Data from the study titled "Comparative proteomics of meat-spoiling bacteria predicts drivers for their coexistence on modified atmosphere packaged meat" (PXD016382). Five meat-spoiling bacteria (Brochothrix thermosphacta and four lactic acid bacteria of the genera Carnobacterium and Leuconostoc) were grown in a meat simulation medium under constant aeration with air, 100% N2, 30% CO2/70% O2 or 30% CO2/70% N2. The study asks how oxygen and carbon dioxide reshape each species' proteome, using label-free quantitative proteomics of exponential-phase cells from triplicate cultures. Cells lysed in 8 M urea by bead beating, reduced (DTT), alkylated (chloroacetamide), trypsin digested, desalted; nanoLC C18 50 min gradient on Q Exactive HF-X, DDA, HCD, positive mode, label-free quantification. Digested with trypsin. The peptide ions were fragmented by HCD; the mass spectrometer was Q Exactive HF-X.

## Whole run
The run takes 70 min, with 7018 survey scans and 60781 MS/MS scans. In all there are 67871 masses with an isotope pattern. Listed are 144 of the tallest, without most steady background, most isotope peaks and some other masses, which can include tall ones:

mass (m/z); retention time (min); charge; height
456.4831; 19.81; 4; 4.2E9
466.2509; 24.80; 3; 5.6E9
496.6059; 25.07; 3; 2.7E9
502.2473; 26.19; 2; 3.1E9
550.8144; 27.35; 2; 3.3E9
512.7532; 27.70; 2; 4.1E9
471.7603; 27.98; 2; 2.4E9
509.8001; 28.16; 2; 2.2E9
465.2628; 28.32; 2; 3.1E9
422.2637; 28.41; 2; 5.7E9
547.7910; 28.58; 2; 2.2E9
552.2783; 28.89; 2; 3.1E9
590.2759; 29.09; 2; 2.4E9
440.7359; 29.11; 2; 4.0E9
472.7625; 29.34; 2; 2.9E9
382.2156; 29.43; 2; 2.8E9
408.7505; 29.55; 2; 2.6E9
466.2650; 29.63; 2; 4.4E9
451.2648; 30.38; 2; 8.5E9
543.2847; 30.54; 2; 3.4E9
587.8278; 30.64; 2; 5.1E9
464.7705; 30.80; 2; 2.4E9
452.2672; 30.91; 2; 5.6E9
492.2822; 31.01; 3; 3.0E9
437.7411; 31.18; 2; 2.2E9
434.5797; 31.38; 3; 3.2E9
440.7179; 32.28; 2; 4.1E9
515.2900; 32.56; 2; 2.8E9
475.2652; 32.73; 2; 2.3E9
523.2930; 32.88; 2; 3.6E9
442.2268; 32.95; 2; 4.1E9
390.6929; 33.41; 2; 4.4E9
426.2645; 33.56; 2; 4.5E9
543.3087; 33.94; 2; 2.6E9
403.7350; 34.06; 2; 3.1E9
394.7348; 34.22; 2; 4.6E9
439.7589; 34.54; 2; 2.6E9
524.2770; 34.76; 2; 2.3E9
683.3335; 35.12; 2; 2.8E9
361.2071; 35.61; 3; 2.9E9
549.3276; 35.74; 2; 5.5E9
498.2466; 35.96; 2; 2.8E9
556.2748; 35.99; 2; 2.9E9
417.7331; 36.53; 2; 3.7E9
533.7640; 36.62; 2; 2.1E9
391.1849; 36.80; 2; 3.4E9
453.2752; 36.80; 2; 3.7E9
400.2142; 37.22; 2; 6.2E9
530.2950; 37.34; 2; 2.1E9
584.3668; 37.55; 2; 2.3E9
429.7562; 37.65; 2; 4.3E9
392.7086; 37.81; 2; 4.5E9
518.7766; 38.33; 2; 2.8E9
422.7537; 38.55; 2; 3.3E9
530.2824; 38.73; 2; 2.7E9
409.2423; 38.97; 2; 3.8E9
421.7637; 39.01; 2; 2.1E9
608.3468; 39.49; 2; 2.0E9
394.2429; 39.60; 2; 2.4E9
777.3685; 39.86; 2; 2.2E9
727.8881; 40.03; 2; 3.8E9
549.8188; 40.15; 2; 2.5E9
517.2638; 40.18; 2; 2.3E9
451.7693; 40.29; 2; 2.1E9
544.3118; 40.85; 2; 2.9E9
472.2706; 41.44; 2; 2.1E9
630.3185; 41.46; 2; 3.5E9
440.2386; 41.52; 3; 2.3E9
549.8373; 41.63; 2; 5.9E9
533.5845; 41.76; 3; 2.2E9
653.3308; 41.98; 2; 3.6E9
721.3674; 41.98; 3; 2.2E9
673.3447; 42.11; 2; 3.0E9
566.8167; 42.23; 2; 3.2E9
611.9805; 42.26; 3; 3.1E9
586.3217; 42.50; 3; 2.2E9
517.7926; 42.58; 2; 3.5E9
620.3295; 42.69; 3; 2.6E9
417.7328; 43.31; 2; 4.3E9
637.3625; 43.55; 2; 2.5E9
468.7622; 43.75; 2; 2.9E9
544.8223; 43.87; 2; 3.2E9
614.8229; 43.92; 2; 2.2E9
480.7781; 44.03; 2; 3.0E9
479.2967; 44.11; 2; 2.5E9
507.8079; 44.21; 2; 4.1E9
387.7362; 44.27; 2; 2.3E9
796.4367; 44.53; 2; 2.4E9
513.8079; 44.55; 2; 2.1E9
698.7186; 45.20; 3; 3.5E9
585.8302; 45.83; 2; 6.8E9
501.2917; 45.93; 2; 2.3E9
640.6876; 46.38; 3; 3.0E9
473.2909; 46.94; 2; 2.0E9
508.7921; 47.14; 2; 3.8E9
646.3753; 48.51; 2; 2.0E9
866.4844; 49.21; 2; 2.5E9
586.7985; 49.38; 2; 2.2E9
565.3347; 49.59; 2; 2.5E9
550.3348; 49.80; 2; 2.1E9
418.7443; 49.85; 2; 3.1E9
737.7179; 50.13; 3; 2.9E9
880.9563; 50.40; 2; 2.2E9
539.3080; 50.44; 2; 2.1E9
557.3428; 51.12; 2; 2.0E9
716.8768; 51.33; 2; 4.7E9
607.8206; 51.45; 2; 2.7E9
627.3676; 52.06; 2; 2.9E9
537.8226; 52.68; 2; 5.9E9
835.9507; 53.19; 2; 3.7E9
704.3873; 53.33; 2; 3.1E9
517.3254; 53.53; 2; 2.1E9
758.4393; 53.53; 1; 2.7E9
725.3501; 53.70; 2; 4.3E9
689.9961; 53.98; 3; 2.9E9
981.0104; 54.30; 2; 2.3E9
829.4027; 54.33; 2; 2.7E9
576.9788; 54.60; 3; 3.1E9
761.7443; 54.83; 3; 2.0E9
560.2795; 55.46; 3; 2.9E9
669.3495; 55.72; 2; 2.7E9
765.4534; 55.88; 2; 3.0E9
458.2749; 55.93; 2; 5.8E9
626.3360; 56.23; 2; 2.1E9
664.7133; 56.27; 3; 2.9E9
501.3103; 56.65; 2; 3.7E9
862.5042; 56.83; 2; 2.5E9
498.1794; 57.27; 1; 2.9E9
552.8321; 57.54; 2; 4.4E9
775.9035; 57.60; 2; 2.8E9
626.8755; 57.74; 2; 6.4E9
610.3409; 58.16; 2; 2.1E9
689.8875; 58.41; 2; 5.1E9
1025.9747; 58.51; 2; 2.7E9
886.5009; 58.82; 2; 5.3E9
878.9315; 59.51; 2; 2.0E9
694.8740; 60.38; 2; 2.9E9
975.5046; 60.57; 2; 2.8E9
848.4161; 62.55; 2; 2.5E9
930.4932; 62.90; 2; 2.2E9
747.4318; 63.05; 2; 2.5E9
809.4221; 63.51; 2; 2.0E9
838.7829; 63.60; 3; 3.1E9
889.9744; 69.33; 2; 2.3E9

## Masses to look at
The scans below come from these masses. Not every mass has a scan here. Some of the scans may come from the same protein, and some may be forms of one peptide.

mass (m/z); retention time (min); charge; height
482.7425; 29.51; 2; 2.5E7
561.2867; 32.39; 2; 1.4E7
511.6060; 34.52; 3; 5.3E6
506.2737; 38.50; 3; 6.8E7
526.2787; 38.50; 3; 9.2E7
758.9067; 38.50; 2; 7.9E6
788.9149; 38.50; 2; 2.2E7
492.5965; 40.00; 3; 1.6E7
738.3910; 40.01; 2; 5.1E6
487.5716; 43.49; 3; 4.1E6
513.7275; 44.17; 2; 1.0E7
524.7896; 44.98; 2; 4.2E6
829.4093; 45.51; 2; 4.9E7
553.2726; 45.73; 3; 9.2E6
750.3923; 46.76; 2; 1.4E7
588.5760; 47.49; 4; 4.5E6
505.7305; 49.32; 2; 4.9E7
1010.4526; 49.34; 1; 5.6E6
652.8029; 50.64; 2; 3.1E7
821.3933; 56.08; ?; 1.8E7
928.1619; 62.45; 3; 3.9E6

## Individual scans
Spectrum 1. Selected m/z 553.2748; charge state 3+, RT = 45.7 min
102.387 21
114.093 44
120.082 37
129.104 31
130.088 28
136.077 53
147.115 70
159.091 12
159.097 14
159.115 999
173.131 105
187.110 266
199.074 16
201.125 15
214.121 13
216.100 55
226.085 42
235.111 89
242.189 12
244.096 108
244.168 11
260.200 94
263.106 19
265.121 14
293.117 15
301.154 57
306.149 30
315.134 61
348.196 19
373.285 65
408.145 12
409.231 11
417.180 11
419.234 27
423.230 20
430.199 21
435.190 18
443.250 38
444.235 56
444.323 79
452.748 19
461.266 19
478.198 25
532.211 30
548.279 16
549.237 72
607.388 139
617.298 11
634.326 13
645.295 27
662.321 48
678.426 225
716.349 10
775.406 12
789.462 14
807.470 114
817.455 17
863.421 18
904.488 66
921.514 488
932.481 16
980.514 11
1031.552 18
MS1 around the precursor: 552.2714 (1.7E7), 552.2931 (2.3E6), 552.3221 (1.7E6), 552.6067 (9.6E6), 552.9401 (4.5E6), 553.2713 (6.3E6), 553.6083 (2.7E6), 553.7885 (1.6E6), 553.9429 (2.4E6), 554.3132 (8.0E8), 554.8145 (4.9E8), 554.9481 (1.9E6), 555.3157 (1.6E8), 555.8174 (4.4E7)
What it could be: {"DFASAWTTDYKQPK": "low, 60%", "other": "low, 40%"}
Identified fragments: 120.082 imm F | 129.104 y1-H2O | 130.088 y1-NH3 | 136.077 imm Y | 147.115 y1 | 159.091 imm W | 235.111 a2 | 244.168 y2 | 263.106 b2 | 306.149 a3 | 980.514 y8

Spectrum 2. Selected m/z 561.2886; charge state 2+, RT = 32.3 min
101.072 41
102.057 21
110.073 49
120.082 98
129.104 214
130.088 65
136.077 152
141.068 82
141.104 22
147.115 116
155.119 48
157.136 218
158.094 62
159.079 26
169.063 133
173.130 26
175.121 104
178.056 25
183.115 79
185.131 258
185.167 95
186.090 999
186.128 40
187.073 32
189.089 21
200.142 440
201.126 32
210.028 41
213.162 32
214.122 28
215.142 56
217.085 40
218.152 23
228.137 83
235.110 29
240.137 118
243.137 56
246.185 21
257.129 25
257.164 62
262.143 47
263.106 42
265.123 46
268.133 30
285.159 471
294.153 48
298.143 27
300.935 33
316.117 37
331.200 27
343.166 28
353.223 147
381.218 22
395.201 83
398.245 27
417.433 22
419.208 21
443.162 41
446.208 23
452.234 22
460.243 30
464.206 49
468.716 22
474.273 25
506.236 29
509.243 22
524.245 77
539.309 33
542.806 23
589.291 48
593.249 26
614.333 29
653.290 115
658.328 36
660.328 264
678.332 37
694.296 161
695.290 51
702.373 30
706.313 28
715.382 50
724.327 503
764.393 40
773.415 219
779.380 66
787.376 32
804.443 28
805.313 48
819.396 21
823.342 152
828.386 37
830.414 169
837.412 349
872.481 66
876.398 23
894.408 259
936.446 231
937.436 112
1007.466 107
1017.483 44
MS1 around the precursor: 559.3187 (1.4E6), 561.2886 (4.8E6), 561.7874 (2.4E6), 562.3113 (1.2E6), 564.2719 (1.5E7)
What it could be: {"ANVIAEETM[Oxidation]K": "very high, 99%"}
Identified fragments: 102.057 imm E | 129.104 y1-H2O | 130.088 y1-NH3 | 147.115 y1 | 158.094 a2 | 169.063 b2-NH3 | 186.090 b2 | 257.164 a3 | 268.133 b3-NH3 | 285.159 b3 | 294.153 y2 | 331.200 y3-CH4SO | 381.218 b4-NH3 | 395.201 y3 | 398.245 b4 | 419.208 y7++ | 460.243 y4-CH4SO | 506.236 y4-H2O | 524.245 y4 | 589.291 y5-CH4SO | 653.290 y5 | 660.328 y6-CH4SO | 706.313 y6-H2O | 724.327 y6 | 773.415 y7-CH4SO | 819.396 y7-H2O | 837.412 y7 | 872.481 y8-CH4SO

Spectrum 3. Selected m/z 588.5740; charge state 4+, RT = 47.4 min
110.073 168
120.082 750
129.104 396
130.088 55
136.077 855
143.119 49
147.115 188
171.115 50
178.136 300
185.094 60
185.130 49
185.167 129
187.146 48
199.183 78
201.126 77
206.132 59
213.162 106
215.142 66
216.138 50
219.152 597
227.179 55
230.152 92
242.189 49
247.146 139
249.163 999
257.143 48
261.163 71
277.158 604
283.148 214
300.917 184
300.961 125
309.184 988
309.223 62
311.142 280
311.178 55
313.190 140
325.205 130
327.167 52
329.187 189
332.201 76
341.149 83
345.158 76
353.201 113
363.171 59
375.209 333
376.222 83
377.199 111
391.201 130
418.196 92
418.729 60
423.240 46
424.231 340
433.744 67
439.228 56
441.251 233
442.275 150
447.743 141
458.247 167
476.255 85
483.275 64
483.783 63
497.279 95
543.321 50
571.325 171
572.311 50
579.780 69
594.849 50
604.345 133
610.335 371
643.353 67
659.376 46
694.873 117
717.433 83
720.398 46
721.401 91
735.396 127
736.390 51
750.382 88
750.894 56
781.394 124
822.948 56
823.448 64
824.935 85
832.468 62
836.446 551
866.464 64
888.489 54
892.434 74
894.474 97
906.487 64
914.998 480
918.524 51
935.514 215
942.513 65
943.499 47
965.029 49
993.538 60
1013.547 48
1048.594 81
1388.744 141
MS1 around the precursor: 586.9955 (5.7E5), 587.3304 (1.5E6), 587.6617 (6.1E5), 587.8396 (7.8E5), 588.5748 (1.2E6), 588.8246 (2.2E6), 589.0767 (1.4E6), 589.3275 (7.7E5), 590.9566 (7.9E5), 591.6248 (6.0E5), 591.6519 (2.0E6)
What it could be: {"IYFVPSKQPDQIVTMTKPMK": "very high, 98%"}
Identified fragments: 120.082 imm F | 129.104 y1-H2O | 130.088 y1-NH3 | 136.077 imm Y | 147.115 y1 | 185.094 int. PS | 185.167 int. IV-CO | 201.126 int. VT | 213.162 int. IV | 216.138 int. SK | 219.152 int. FV-CO | 230.152 int. TK | 247.146 int. FV | 249.163 a2 | 277.158 b2 | 283.148 int. YF-CO | 311.142 int. YF | 313.190 int. PSK | 341.149 int. QPD | 375.209 y3 | 418.729 y7++ | 424.231 b3 | 441.251 int. PSKQ | 458.247 int. MTKP | 604.345 y5 | 610.335 y16+++ | 643.353 y17+++ | 694.873 y12++ | 735.396 y6 | 750.382 y13-NH3++ | 822.948 y14++ | 823.448 y14++ M+1 | 836.446 y7 | 866.464 y15++ | 906.487 y16-NH3++ | 914.998 y16++ | 935.514 y8 | 1048.594 y9 | 1388.744 y12

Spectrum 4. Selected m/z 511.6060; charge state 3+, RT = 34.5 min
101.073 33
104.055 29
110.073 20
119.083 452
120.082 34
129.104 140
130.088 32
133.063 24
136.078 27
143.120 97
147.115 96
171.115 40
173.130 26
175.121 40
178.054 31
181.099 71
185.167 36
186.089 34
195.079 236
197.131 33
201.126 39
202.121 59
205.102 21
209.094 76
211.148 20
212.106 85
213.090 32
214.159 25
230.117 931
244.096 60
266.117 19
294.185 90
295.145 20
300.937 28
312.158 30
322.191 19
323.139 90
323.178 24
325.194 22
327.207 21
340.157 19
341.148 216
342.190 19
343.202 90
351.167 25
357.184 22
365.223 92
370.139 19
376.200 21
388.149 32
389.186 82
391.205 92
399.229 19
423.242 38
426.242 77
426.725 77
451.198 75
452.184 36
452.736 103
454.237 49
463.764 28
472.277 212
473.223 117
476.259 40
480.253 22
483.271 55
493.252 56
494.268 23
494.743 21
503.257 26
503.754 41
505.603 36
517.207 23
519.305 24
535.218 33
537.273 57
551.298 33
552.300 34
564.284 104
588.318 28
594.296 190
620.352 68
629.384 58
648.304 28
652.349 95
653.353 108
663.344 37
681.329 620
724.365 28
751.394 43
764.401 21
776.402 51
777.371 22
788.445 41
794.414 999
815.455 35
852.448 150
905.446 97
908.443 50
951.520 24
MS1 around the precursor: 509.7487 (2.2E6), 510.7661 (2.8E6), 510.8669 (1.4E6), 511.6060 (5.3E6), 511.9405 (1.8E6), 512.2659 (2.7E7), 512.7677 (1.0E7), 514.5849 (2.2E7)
What it could be: {"QPDQIVTMTKPM[Oxidation]K": "very high, 99%"}
Identified fragments: 101.073 a1 | 104.055 imm M | 129.104 y1-H2O | 130.088 y1-NH3 | 147.115 y1 | 209.094 b2-NH3 | 323.139 b3-H2O | 327.207 y3-CH4SO | 341.148 b3 | 376.200 y6++ | 391.205 y3 | 426.725 y7++ | 451.198 b4-H2O | 452.184 b4-NH3 | 476.259 y8++ | 505.603 parent-H2O+++ | 519.305 y4 | 564.284 b5-H2O | 588.318 y10-NH3++ | 620.352 y5 | 751.394 y6 | 764.401 b7-H2O | 788.445 y7-CH4SO | 852.448 y7 | 951.520 y8
Probably mixed in: TQLSGGDAFK, 2+, precursor 512.27. Ions: 230.117 b2 | 294.185 y2 | 343.202 b3 | 365.223 y3 | 480.253 y4 | 537.273 y5 | 594.296 y6 | 681.329 y7 | 794.414 y8

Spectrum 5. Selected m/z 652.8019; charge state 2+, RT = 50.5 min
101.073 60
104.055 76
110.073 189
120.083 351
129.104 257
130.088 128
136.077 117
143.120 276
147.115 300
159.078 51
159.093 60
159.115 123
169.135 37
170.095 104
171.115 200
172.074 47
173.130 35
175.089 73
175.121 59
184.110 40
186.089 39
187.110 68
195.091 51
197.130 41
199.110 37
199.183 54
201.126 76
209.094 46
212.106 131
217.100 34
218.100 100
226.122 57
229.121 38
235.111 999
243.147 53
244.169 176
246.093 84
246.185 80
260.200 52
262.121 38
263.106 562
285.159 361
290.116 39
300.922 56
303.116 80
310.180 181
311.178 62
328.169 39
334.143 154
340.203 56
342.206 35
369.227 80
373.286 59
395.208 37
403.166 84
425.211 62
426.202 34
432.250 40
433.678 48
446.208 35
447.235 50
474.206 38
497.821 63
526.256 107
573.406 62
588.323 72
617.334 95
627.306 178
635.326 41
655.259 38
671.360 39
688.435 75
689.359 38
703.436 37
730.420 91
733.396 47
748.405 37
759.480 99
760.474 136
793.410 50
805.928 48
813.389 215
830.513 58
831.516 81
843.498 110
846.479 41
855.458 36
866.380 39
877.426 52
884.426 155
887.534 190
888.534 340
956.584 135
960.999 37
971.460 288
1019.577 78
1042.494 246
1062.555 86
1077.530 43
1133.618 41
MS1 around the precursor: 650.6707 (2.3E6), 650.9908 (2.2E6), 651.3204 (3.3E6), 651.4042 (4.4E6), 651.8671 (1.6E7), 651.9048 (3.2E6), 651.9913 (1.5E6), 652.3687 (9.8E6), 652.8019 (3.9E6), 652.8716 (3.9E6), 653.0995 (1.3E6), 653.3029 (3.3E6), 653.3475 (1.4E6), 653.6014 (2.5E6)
What it could be: {"DFASAWTTDYK": "very high, 99%"}
Identified fragments: 120.083 imm F | 129.104 y1-H2O | 130.088 y1-NH3 | 136.077 imm Y | 147.115 y1 | 159.093 imm W | 235.111 a2 | 263.106 b2 | 310.180 y2 | 334.143 b3 | 403.166 b4-H2O | 425.211 y3 | 446.208 int. SAWT | 474.206 b5-H2O | 526.256 y4 | 627.306 y5 | 813.389 y6 | 884.426 y7 | 971.460 y8 | 1042.494 y9
Probably mixed in: NKPTFTPNVDMGDHVIIINAGEVK, 4+, precursor 653.10. Ions: 243.147 b2 | 246.185 y2 | 340.203 b3 | 432.250 y4 | 588.323 b5 | 617.334 y6 | 730.420 y7 | 843.498 y8 | 956.584 y9

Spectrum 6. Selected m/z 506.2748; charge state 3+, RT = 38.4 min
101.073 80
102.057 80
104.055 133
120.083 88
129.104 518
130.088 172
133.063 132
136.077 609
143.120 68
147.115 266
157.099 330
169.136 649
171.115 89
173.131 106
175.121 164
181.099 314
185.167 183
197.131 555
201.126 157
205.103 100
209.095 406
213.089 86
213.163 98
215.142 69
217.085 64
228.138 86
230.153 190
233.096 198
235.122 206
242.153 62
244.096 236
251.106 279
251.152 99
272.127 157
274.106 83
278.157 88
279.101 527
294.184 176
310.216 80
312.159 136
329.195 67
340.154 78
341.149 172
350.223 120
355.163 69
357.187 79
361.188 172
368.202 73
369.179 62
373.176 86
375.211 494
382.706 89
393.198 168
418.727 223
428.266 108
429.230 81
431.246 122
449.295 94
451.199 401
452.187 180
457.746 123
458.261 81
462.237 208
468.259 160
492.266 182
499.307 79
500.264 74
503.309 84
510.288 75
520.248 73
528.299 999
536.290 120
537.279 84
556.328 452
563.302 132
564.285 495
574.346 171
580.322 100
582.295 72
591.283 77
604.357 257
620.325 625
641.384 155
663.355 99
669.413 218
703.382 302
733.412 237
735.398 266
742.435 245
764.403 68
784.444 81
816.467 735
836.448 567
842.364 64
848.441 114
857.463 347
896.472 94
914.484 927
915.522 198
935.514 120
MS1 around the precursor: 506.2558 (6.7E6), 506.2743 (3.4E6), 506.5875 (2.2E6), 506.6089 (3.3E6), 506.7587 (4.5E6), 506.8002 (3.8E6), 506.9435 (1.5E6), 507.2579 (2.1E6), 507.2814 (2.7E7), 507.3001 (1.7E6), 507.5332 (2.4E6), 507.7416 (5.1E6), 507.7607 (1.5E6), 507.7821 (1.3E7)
Compared with scan 4, the neutral mass is about 15.99 Da lighter. The peaks in common include scan 4's b3 and y1. Moved by the same mass, divided by the ion's charge: scan 4's y3 to 375.211, y4 to 503.309, y5 to 604.357, y6 to 735.398, y6++ to 368.202.
What it could be: {"QPDQIVTMTKPMK": "very high, 99%"}
Identified fragments: 101.073 a1 | 104.055 imm M | 129.104 y1-H2O | 130.088 y1-NH3 | 147.115 y1 | 209.095 b2-NH3 | 278.157 y2 | 341.149 b3 | 368.202 y6++ | 375.211 y3 | 418.727 y7++ | 451.199 b4-H2O | 452.187 b4-NH3 | 468.259 y8++ | 503.309 y4 | 564.285 b5-H2O | 580.322 y10-NH3++ | 582.295 b5 | 604.357 y5 | 620.325 b11++ | 663.355 b6-H2O | 735.398 y6 | 764.403 b7-H2O | 836.448 y7 | 935.514 y8

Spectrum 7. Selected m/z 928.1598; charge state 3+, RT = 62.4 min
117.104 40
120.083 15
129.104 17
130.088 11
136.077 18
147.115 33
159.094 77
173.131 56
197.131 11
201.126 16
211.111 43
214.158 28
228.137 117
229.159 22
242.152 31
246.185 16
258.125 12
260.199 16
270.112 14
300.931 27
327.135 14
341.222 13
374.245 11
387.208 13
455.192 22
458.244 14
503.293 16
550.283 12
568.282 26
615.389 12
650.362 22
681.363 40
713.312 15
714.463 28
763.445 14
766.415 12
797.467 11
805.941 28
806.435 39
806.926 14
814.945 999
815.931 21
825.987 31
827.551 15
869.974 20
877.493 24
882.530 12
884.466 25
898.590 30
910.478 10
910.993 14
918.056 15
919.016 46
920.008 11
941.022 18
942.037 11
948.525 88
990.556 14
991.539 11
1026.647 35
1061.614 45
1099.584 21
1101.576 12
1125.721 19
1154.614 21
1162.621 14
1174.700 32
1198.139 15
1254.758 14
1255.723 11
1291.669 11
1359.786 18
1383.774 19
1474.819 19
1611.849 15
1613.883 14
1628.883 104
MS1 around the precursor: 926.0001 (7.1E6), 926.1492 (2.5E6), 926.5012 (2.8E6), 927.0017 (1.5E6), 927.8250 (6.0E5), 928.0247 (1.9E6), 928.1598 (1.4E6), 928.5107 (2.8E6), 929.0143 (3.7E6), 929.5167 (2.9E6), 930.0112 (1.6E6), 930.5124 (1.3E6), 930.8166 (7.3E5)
What it could be: {"SIWAETNVIGVSQEIYNDTISVSKK via the M+1 peak": "high, 90%"}
Identified fragments: 129.104 y1-H2O | 130.088 y1-NH3 | 136.077 imm Y | 147.115 y1 | 159.094 imm W | 173.131 a2 | 201.126 b2 | 387.208 b3 | 458.244 b4 | 806.435 y14++ | 877.493 y8 | 884.466 y16++ | 941.022 y17++ | 990.556 y18++ | 991.539 y9 | 1154.614 y10 | 1162.621 y21++ | 1198.139 y22++ | 1611.849 y14

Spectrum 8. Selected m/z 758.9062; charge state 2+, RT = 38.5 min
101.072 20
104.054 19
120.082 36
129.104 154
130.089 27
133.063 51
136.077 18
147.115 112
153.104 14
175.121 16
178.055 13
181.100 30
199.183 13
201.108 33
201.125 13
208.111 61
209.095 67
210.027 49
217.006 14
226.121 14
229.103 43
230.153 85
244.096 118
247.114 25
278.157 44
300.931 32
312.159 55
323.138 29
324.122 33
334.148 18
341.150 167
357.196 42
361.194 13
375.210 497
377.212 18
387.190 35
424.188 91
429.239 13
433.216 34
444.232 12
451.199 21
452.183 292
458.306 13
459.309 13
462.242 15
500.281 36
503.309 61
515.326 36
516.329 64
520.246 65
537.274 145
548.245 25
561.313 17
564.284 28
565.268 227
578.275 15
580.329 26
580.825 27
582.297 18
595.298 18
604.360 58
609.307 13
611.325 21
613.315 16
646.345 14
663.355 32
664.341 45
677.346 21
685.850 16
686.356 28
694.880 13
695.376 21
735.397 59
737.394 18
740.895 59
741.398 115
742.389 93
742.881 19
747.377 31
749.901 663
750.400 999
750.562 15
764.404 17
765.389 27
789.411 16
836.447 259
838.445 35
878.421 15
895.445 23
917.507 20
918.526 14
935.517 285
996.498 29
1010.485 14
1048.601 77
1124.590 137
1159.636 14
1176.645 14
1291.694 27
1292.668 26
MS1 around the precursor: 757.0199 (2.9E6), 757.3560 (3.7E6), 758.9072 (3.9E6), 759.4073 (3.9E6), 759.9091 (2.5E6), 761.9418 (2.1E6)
The same neutral mass as scan 6, in a different charge state and at about the same time. Shared peaks include scan 6's y1, y2, y3, y4, y5, y6, y7 and y8.
What it could be: {"QPDQIVTMTKPMK": "very high, 99%"}
Identified fragments: 101.072 a1 | 104.054 imm M | 129.104 y1-H2O | 130.089 y1-NH3 | 147.115 y1 | 201.108 int. PM-CO | 201.125 int. VT | 208.111 b2-H2O | 209.095 b2-NH3 | 226.121 b2 | 229.103 int. PM | 230.153 int. TK | 244.096 int. DQ | 278.157 y2 | 323.138 b3-H2O | 324.122 b3-NH3 | 334.148 int. TMT | 341.150 b3 | 361.194 int. MTK | 375.210 y3 | 433.216 int. VTMT | 451.199 b4-H2O | 452.183 b4-NH3 | 462.242 int. TMTK | 503.309 y4 | 564.284 b5-H2O | 565.268 b5-NH3 | 580.329 y10-NH3++ | 582.297 b5 | 604.360 y5 | 611.325 b11-H2O++ | 646.345 y11++ | 663.355 b6-H2O | 664.341 b6-NH3 | 677.346 b12-NH3++ | 685.850 b12++ | 686.356 y12-NH3++ | 694.880 y12++ | 695.376 y12++ M+1 | 735.397 y6 | 749.901 parent-H2O++ | 750.400 parent-NH3++ | 764.404 b7-H2O | 765.389 b7-NH3 | 836.447 y7 | 895.445 b8-H2O | 917.507 y8-H2O | 935.517 y8 | 996.498 b9-H2O | 1048.601 y9 | 1124.590 b10-H2O | 1159.636 y10-NH3 | 1176.645 y10 | 1291.694 y11

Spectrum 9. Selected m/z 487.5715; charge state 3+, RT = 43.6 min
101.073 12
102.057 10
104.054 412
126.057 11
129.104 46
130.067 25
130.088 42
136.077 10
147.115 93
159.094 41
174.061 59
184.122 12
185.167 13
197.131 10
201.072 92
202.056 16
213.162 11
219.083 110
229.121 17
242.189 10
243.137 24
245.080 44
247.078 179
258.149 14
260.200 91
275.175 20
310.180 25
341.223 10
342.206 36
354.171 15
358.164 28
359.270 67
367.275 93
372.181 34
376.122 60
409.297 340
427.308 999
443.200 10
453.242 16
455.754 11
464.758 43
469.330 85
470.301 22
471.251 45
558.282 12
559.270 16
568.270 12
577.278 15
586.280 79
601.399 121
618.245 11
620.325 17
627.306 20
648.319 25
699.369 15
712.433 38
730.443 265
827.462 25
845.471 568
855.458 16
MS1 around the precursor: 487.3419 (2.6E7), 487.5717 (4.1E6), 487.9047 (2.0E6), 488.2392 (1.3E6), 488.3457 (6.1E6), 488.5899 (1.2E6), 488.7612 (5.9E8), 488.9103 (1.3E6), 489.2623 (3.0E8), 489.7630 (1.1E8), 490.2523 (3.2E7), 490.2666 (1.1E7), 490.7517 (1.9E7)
Relative to scan 5, the neutral mass is about 156.10 Da heavier. Recurring here: that scan's y1, y2 and y5.
What it could be: {"RDFASAWTTDYK": "high, 90%"}
Identified fragments: 129.104 y1-H2O | 130.088 y1-NH3 | 136.077 imm Y | 147.115 y1 | 159.094 imm W | 310.180 y2 | 559.270 b5-H2O | 577.278 b5 | 586.280 y10-H2O++ | 620.325 a6 | 627.306 y5 | 648.319 b6

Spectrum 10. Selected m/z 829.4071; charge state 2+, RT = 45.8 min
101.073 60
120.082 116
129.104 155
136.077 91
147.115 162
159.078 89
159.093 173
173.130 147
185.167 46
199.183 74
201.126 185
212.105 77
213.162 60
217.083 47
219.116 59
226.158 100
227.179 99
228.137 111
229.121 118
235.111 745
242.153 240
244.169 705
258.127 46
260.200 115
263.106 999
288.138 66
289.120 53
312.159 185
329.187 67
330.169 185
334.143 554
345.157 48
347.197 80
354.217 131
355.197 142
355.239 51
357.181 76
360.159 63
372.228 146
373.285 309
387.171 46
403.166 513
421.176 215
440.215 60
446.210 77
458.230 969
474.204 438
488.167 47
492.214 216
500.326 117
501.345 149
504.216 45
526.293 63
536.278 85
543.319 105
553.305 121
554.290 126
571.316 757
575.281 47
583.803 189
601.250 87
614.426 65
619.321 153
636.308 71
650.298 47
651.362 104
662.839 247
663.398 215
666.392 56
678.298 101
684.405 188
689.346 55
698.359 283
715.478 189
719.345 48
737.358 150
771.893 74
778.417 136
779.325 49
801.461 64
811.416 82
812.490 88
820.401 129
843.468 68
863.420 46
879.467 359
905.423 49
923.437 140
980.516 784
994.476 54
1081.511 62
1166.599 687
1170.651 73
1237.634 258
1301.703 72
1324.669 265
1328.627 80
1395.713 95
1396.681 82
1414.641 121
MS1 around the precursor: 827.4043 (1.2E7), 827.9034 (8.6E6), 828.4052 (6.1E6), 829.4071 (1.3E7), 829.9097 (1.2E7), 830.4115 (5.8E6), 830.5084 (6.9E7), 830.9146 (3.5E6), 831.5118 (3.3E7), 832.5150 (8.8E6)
Against scan 5, the neutral mass is about 353.21 Da heavier. Shared peaks include scan 5's b2, b3 and y1. Shifted by that mass: scan 5's y3 to 778.417 (y6 here), y4 to 879.467 (y7 here), y5 to 980.516 (y8 here), y6 to 1166.599 (y9 here), y7 to 1237.634 (y10 here).
What it could be: {"DFASAWTTDYKQPK": "very high, 99%"}
Identified fragments: 101.073 imm Q | 120.082 imm F | 129.104 y1-H2O | 136.077 imm Y | 147.115 y1 | 159.078 int. AS | 159.093 imm W | 217.083 int. TD | 219.116 int. FA | 226.158 y2-H2O | 235.111 a2 | 244.169 y2 | 258.127 int. AW | 263.106 b2 | 288.138 int. WT | 334.143 b3 | 354.217 y3-H2O | 372.228 y3 | 403.166 b4-H2O | 421.176 b4 | 446.210 int. SAWT | 474.204 b5-H2O | 492.214 b5 | 500.326 y4 | 504.216 int. WTTD | 583.803 y9++ | 619.321 y10++ | 650.298 a6 | 662.839 y11++ | 678.298 b6 | 689.346 y12-H2O++ | 698.359 y12++ | 771.893 y13++ | 778.417 y6 | 820.401 parent-H2O++ | 879.467 y7 | 980.516 y8 | 1166.599 y9 | 1237.634 y10 | 1324.669 y11 | 1395.713 y12 | 1414.641 b12

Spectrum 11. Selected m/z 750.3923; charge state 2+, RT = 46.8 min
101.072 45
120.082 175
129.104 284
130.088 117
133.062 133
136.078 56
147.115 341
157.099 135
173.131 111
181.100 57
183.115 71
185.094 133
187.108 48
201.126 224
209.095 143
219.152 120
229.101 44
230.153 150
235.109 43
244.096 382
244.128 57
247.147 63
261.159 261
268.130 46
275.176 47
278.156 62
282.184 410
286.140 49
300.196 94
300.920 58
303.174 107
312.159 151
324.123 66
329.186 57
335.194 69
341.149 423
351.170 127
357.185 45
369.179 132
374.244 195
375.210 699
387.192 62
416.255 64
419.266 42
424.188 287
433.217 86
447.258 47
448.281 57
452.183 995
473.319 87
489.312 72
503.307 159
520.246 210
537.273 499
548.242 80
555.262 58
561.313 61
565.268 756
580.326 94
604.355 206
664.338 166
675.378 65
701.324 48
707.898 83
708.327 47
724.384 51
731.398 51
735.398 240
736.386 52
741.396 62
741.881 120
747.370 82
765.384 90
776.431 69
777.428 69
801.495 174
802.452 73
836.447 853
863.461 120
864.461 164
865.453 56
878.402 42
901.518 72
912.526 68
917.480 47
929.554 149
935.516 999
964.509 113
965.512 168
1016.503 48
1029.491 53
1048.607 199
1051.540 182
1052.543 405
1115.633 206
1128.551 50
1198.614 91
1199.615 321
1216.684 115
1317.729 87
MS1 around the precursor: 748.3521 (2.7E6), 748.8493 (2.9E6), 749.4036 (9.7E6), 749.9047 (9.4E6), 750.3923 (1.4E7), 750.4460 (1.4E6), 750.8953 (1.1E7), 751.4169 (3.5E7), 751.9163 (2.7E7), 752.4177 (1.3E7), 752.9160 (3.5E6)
Compared with scan 8, the neutral mass is about 17.03 Da lighter. Shared peaks include that scan's y2, y3, y4, y5, y6, y7, y8 and y9. Shifted by that mass: scan 8's b2 to 209.095, b3 to 324.123, b5 to 565.268.
What it could be: {"[Gln->pyro-Glu]-QPDQIVTMTKPMK": "very high, 99%"}
Identified fragments: 101.072 imm Q | 129.104 y1-H2O | 130.088 y1-NH3 | 147.115 y1 | 181.100 a2 | 209.095 b2 | 229.101 int. PM | 230.153 int. TK | 244.096 int. DQ | 278.156 y2 | 324.123 b3 | 341.149 int. PDQ | 375.210 y3 | 424.188 a4 | 433.217 int. VTMT | 452.183 b4 | 503.307 y4 | 537.273 a5 | 548.242 b5-NH3 | 565.268 b5 | 580.326 y10-NH3++ | 604.355 y5 | 664.338 b6 | 735.398 y6 | 741.881 parent-NH3++ | 747.370 b7-H2O | 765.384 b7 | 836.447 y7 | 935.516 y8 | 1048.607 y9
Probably mixed in: LSVFSTSTADQTIK, 2+, precursor 749.40. Ions: 201.126 b2 | 300.196 b3 | 489.312 y4 | 675.378 y6 | 863.461 y8 | 964.509 y9 | 1051.540 y10 | 1198.614 y11

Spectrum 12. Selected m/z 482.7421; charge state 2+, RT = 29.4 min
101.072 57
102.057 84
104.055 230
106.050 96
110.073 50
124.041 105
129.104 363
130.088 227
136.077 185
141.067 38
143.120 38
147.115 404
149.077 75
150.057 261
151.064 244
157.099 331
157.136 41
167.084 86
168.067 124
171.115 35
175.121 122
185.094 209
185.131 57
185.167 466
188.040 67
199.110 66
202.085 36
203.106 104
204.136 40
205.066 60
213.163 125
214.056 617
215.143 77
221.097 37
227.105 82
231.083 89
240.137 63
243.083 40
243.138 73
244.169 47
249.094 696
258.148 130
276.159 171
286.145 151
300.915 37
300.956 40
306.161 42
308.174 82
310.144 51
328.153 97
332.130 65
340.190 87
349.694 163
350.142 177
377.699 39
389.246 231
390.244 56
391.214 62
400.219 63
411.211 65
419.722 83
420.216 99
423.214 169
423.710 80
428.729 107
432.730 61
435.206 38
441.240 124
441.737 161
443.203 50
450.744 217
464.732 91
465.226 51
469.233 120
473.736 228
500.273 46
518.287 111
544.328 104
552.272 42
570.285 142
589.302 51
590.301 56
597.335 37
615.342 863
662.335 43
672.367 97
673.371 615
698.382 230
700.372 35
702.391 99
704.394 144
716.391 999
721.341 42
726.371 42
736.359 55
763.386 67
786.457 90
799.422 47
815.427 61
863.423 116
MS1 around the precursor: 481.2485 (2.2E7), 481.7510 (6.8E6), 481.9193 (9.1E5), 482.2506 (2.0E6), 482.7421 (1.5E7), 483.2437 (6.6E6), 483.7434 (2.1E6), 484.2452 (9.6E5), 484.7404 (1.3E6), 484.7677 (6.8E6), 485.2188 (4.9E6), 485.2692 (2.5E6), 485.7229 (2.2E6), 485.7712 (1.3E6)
What it could be: {"TM[Oxidation]TPELEK": "very high, 99%"}
Identified fragments: 102.057 imm E | 104.055 imm M | 129.104 y1-H2O | 130.088 y1-NH3 | 147.115 y1 | 185.094 b2-CH4SO | 221.097 a2 | 231.083 b2-H2O | 249.094 b2 | 258.148 y2-H2O | 276.159 y2 | 286.145 b3-CH4SO | 308.174 y5++ | 310.144 int. TPE-H2O | 328.153 int. TPE | 332.130 b3-H2O | 340.190 int. PEL | 349.694 y6-H2O++ | 350.142 b3 | 389.246 y3 | 423.214 y7-H2O++ | 423.710 y7-NH3++ | 441.240 int. TPEL | 450.744 parent-CH4SO++ | 469.233 int. PELE | 473.736 parent-H2O++ | 500.273 y4-H2O | 518.287 y4 | 597.335 y5-H2O | 615.342 y5 | 698.382 y6-H2O | 716.391 y6 | 863.423 y7

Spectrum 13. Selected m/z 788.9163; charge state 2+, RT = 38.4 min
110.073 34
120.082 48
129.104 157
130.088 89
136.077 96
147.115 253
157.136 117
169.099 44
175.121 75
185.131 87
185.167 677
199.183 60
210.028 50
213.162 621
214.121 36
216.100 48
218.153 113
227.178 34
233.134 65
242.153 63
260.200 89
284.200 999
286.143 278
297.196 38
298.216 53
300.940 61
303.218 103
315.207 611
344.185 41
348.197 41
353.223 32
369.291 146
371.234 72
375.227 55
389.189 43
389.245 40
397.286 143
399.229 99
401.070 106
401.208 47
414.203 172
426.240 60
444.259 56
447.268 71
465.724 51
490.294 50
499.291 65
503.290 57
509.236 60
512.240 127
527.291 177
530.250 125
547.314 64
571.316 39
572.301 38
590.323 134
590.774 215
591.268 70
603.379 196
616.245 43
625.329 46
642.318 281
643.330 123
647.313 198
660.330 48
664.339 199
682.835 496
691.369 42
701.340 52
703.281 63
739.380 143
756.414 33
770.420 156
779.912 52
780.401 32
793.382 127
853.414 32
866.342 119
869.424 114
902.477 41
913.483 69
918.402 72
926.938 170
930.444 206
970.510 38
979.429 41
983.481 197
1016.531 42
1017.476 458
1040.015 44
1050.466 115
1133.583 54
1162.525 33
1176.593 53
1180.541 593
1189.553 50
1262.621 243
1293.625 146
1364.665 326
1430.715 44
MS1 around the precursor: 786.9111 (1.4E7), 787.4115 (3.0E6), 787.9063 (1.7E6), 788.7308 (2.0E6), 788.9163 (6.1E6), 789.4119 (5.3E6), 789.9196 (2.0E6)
What it could be: {"VIAIYSHEGYEPAK": "very high, 99%"}
Identified fragments: 110.073 imm H | 129.104 y1-H2O | 130.088 y1-NH3 | 136.077 imm Y | 147.115 y1 | 157.136 int. IA-CO | 169.099 int. PA | 185.131 int. IA | 185.167 a2 | 213.162 b2 | 218.153 y2 | 284.200 b3 | 297.196 y3-H2O | 298.216 int. IAI | 315.207 y3 | 348.197 int. AIY | 369.291 a4 | 397.286 b4 | 426.240 y4-H2O | 465.724 y8++ | 590.774 y10++ | 647.313 y11++ | 664.339 y6 | 682.835 y12++ | 739.380 y13++ | 779.912 parent-H2O++ | 780.401 parent-NH3++ | 793.382 y7 | 913.483 b8 | 930.444 y8 | 970.510 b9 | 1017.476 y9 | 1133.583 b10 | 1162.525 y10-H2O | 1180.541 y10 | 1262.621 b11 | 1293.625 y11 | 1364.665 y12 | 1430.715 b13

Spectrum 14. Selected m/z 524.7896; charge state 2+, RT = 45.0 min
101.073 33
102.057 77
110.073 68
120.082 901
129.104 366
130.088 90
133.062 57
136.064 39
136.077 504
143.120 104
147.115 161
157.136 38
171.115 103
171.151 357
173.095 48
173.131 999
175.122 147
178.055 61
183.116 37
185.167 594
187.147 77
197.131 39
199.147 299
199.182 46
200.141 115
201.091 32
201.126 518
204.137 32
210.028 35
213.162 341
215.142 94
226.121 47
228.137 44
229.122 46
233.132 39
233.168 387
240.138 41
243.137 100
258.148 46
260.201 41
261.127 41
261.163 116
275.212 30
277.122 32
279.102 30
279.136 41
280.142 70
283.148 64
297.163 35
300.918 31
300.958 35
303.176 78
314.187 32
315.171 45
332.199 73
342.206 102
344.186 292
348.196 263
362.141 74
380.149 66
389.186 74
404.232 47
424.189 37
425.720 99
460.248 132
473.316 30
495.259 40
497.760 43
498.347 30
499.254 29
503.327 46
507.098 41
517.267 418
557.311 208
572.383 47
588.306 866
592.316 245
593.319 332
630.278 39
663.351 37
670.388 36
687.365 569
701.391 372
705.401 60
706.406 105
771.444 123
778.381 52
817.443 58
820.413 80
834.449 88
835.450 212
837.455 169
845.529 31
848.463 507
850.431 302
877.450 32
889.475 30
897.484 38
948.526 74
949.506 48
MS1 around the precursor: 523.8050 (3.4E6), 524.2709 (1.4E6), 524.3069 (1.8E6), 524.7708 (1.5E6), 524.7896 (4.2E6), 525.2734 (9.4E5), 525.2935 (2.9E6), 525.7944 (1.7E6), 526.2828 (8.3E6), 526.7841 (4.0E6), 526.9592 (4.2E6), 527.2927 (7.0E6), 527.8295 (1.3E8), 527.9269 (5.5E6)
What it could be: {"SLFIAGPSEK": "high, 90%"}
Identified fragments: 102.057 imm E | 120.082 imm F | 129.104 y1-H2O | 130.088 y1-NH3 | 147.115 y1 | 173.131 a2 | 183.116 b2-H2O | 201.126 b2 | 226.121 int. AGP | 258.148 y2-H2O | 332.199 int. FIA | 348.196 b3 | 460.248 y4 | 499.254 y5-H2O | 517.267 y5 | 588.306 y6 | 701.391 y7 | 848.463 y8

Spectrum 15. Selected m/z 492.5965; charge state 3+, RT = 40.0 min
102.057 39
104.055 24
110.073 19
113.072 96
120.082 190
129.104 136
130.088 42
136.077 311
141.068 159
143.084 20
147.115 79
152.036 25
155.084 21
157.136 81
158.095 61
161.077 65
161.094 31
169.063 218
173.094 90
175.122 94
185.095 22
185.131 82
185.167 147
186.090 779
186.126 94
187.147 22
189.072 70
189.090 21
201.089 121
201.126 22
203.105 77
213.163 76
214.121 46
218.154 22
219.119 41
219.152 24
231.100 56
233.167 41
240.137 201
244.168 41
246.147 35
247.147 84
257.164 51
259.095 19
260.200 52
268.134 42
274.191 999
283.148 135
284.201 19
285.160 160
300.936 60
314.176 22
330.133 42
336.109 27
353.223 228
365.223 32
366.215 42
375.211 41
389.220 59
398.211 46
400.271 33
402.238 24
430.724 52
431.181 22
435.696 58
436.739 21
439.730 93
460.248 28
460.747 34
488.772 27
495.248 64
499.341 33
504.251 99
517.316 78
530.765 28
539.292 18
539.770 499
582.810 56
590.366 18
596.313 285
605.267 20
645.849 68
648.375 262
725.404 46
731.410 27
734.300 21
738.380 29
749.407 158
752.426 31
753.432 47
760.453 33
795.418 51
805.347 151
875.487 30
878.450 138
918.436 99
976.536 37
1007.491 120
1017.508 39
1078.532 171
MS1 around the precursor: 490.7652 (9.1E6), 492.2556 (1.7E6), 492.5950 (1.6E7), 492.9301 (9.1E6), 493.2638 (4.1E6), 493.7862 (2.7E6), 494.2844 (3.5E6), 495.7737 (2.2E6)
Relative to scan 2, this peptide measures about 354.21 Da heavier. Shared peaks include that scan's b2 and b3. Moved by the same mass, divided by the ion's charge: scan 2's y3 to 749.407 (y6 here), y4 to 878.450 (y7 here), y5 to 1007.491 (y8 here), y6 to 1078.532 (y9 here), y7++ to 596.313 (y10++ here).
What it could be: {"ANVIAEETMKDVR": "very high, 99%"}
Identified fragments: 102.057 imm E | 104.055 imm M | 157.136 int. IA-CO | 158.095 a2 | 169.063 b2-NH3 | 173.094 int. AE-CO | 175.122 y1 | 185.131 int. IA | 185.167 int. VI-CO | 186.090 b2 | 186.126 int. NV-CO | 201.089 int. AE | 203.105 int. ET-CO | 213.163 int. VI | 214.121 int. NV | 231.100 int. ET | 257.164 a3 | 259.095 int. EE | 268.134 b3-NH3 | 274.191 y2 | 284.201 int. VIA | 285.160 b3 | 314.176 int. IAE | 330.133 int. AEE | 375.211 y6++ | 389.220 y3 | 430.724 y7-H2O++ | 431.181 int. AEET | 439.730 y7++ | 495.248 y8-H2O++ | 504.251 y8++ | 517.316 y4 | 530.765 y9-H2O++ | 539.770 y9++ | 596.313 y10++ | 645.849 y11++ | 749.407 y6 | 878.450 y7 | 1007.491 y8 | 1078.532 y9
Probably mixed in: YFSTTDNFVRPK, 3+, precursor 492.26. Ions: 147.115 y1 | 244.168 y2 | 400.271 y3 | 499.341 y4 | 760.453 y6 | 875.487 y7 | 976.536 y8

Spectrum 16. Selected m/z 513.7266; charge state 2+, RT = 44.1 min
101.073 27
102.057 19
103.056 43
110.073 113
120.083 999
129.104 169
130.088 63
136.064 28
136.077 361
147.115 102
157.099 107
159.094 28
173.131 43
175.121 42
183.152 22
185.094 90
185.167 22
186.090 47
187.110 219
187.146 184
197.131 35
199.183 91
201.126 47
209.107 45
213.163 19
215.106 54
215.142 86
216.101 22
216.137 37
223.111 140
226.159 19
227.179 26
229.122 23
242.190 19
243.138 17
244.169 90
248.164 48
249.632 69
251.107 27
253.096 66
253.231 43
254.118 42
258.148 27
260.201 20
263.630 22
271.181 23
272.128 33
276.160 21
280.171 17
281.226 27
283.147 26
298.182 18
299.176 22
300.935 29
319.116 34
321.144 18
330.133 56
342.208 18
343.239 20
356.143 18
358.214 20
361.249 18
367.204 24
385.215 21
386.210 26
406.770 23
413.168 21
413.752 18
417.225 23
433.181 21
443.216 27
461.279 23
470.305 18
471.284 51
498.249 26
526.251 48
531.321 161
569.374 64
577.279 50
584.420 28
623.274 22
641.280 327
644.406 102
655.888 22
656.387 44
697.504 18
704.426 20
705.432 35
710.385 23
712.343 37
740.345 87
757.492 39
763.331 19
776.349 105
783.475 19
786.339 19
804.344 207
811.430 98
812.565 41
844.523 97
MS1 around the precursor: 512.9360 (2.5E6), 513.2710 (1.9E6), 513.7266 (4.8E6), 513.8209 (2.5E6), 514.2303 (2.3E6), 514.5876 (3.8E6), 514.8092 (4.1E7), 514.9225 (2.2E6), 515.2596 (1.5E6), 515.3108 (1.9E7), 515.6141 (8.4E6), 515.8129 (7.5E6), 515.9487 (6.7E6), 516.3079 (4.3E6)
What it could be: {"HAM[Oxidation]GIDYFG": "very high, 99%"}
Identified fragments: 110.073 imm H | 120.083 imm F | 136.077 imm Y | 209.107 b2 | 223.111 y2 | 263.630 b5++ | 321.144 b6++ | 356.143 b3 | 413.168 b4 | 433.181 int. M[Oxidation]GID | 526.251 b5 | 577.279 b6-CH4SO | 623.274 b6-H2O | 641.280 b6 | 740.345 b7-CH4SO | 776.349 a7 | 786.339 b7-H2O | 804.344 b7
Probably mixed in: DVDLIKVPK, 2+, precursor 513.82. Ions: 147.115 y1 | 215.106 b2 | 244.169 y2 | 330.133 b3 | 343.239 y3 | 443.216 b4 | 584.420 y5 | 697.504 y6 | 783.475 b7

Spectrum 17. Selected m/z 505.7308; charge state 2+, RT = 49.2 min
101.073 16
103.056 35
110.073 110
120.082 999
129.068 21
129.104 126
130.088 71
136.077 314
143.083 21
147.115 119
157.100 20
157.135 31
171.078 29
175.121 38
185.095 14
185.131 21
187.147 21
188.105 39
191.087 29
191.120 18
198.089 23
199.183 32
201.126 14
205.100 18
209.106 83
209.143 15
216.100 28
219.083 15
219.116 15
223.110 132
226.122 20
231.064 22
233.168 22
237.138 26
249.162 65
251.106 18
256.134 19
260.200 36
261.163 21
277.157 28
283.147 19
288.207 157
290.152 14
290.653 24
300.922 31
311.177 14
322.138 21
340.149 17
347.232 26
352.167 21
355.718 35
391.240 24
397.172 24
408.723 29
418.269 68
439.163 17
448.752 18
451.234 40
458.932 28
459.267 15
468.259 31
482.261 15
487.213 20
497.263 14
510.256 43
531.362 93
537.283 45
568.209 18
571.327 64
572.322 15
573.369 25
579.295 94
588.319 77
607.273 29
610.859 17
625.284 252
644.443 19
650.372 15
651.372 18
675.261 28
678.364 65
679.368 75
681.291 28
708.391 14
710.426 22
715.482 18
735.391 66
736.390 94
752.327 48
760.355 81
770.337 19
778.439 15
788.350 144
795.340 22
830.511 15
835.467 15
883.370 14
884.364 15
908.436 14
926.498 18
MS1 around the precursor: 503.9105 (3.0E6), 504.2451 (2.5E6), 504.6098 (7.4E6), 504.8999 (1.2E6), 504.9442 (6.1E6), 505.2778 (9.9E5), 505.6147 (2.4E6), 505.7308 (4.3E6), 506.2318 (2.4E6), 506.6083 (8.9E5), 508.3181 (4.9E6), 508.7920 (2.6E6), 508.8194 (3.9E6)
Compared with scan 16, this peptide measures about 15.99 Da lighter. The peaks in common include that scan's b2 and y2. Shifted by that mass: scan 16's b3 to 340.149, b4 to 397.172, b5 to 510.256, b6 to 625.284, b7 to 788.350.
What it could be: {"HAMGIDYFG": "very high, 99%"}
Identified fragments: 110.073 imm H | 120.082 imm F | 136.077 imm Y | 205.100 y2-H2O | 209.106 b2 | 223.110 y2 | 322.138 b3-H2O | 340.149 b3 | 397.172 b4 | 482.261 a5 | 510.256 b5 | 607.273 b6-H2O | 625.284 b6 | 760.355 a7 | 770.337 b7-H2O | 788.350 b7
Probably mixed in: HVDVQVVFGGADIR, 3+, precursor 504.61. Ions: 175.121 y1 | 237.138 b2 | 288.207 y2 | 352.167 b3 | 451.234 b4 | 579.295 b5 | 588.319 y6 | 678.364 b6 | 735.391 y7

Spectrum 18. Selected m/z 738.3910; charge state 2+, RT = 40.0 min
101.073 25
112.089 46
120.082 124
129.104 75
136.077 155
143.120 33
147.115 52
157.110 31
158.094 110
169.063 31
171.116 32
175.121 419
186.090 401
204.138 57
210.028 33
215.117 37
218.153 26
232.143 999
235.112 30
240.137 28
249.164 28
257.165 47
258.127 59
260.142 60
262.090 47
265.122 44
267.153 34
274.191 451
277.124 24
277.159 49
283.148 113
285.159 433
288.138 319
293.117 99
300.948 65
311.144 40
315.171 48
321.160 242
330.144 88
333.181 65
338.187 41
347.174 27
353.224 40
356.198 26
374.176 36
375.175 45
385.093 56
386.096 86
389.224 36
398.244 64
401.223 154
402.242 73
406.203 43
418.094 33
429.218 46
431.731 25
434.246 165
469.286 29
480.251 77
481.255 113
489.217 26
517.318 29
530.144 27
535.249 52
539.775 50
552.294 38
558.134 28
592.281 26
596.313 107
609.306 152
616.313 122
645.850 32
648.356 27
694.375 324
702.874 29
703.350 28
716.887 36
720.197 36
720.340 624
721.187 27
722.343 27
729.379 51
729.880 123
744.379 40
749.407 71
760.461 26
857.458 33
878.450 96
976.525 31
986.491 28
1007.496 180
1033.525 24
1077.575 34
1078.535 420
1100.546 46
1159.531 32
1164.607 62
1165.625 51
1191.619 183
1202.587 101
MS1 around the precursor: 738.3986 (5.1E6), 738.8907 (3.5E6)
Same neutral mass as scan 15, in a different charge state and at about the same time. The peaks in common include scan 15's y4, y6, y7, y8, y9, y9++, y10++ and y11++.
What it could be: {"ANVIAEETMKDVR": "very high, 99%"}
Identified fragments: 112.089 imm R-NH3 | 157.110 y1-H2O | 158.094 a2 | 169.063 b2-NH3 | 175.121 y1 | 186.090 b2 | 257.165 a3 | 274.191 y2 | 285.159 b3 | 375.175 int. MKD | 389.224 y3 | 398.244 b4 | 469.286 b5 | 517.318 y4 | 539.775 y9++ | 596.313 y10++ | 645.850 y11++ | 648.356 y5 | 702.874 y12++ | 729.379 parent-H2O++ | 729.880 parent-NH3++ | 749.407 y6 | 878.450 y7 | 1007.496 y8 | 1078.535 y9 | 1191.619 y10 | 1202.587 b11

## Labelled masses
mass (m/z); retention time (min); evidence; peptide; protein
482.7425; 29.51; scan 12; TM[Oxidation]TPELEK; PhnD/SsuA/transferrin family substrate-binding protein (A0AB35FXA4)
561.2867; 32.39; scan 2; ANVIAEETM[Oxidation]K; trpS
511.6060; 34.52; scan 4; QPDQIVTMTKPM[Oxidation]K; PhnD/SsuA/transferrin family substrate-binding protein (A0AB35FXA4)
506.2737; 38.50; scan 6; QPDQIVTMTKPMK; PhnD/SsuA/transferrin family substrate-binding protein (A0AB35FXA4)
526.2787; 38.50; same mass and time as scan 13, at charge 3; VIAIYSHEGYEPAK; PhnD/SsuA/transferrin family substrate-binding protein (A0AB35FXA4)
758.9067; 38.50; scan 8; QPDQIVTMTKPMK; PhnD/SsuA/transferrin family substrate-binding protein (A0AB35FXA4)
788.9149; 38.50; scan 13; VIAIYSHEGYEPAK; PhnD/SsuA/transferrin family substrate-binding protein (A0AB35FXA4)
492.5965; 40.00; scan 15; ANVIAEETMKDVR; trpS
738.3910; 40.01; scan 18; ANVIAEETMKDVR; trpS
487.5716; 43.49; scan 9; RDFASAWTTDYK; PhnD/SsuA/transferrin family substrate-binding protein (A0AB35FXA4)
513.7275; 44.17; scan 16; HAM[Oxidation]GIDYFG; trpS
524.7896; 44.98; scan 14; SLFIAGPSEK; PhnD/SsuA/transferrin family substrate-binding protein (A0AB35FXA4)
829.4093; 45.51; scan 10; DFASAWTTDYKQPK; PhnD/SsuA/transferrin family substrate-binding protein (A0AB35FXA4)
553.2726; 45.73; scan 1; DFASAWTTDYKQPK (uncertain); PhnD/SsuA/transferrin family substrate-binding protein (A0AB35FXA4), if the peptide is right
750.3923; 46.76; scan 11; [Gln->pyro-Glu]-QPDQIVTMTKPMK; PhnD/SsuA/transferrin family substrate-binding protein (A0AB35FXA4)
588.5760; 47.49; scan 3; IYFVPSKQPDQIVTMTKPMK; PhnD/SsuA/transferrin family substrate-binding protein (A0AB35FXA4)
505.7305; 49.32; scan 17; HAMGIDYFG; trpS
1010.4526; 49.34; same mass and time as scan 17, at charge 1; HAMGIDYFG; trpS
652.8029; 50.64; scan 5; DFASAWTTDYK; PhnD/SsuA/transferrin family substrate-binding protein (A0AB35FXA4)
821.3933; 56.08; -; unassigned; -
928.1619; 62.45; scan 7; SIWAETNVIGVSQEIYNDTISVSKK via the M+1 peak; PhnD/SsuA/transferrin family substrate-binding protein (A0AB35FXA4)

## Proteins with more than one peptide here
- Scans 2, 15, 16, 17 and 18: 3 peptides of Tryptophan--tRNA ligase (trpS, A0AB35G172). These scans cover residues 317-338 of its 338 residues.
- Scans 3, 4, 5, 6, 7, 8, 9, 10, 11, 12, 13 and 14: 9 peptides of PhnD/SsuA/transferrin family substrate-binding protein (KII88_00575, A0AB35FXA4). These scans cover residues 43-62, 155-164, 249-288, 291-298 and 316-329 of its 348 residues. Scan 1 may belong here too.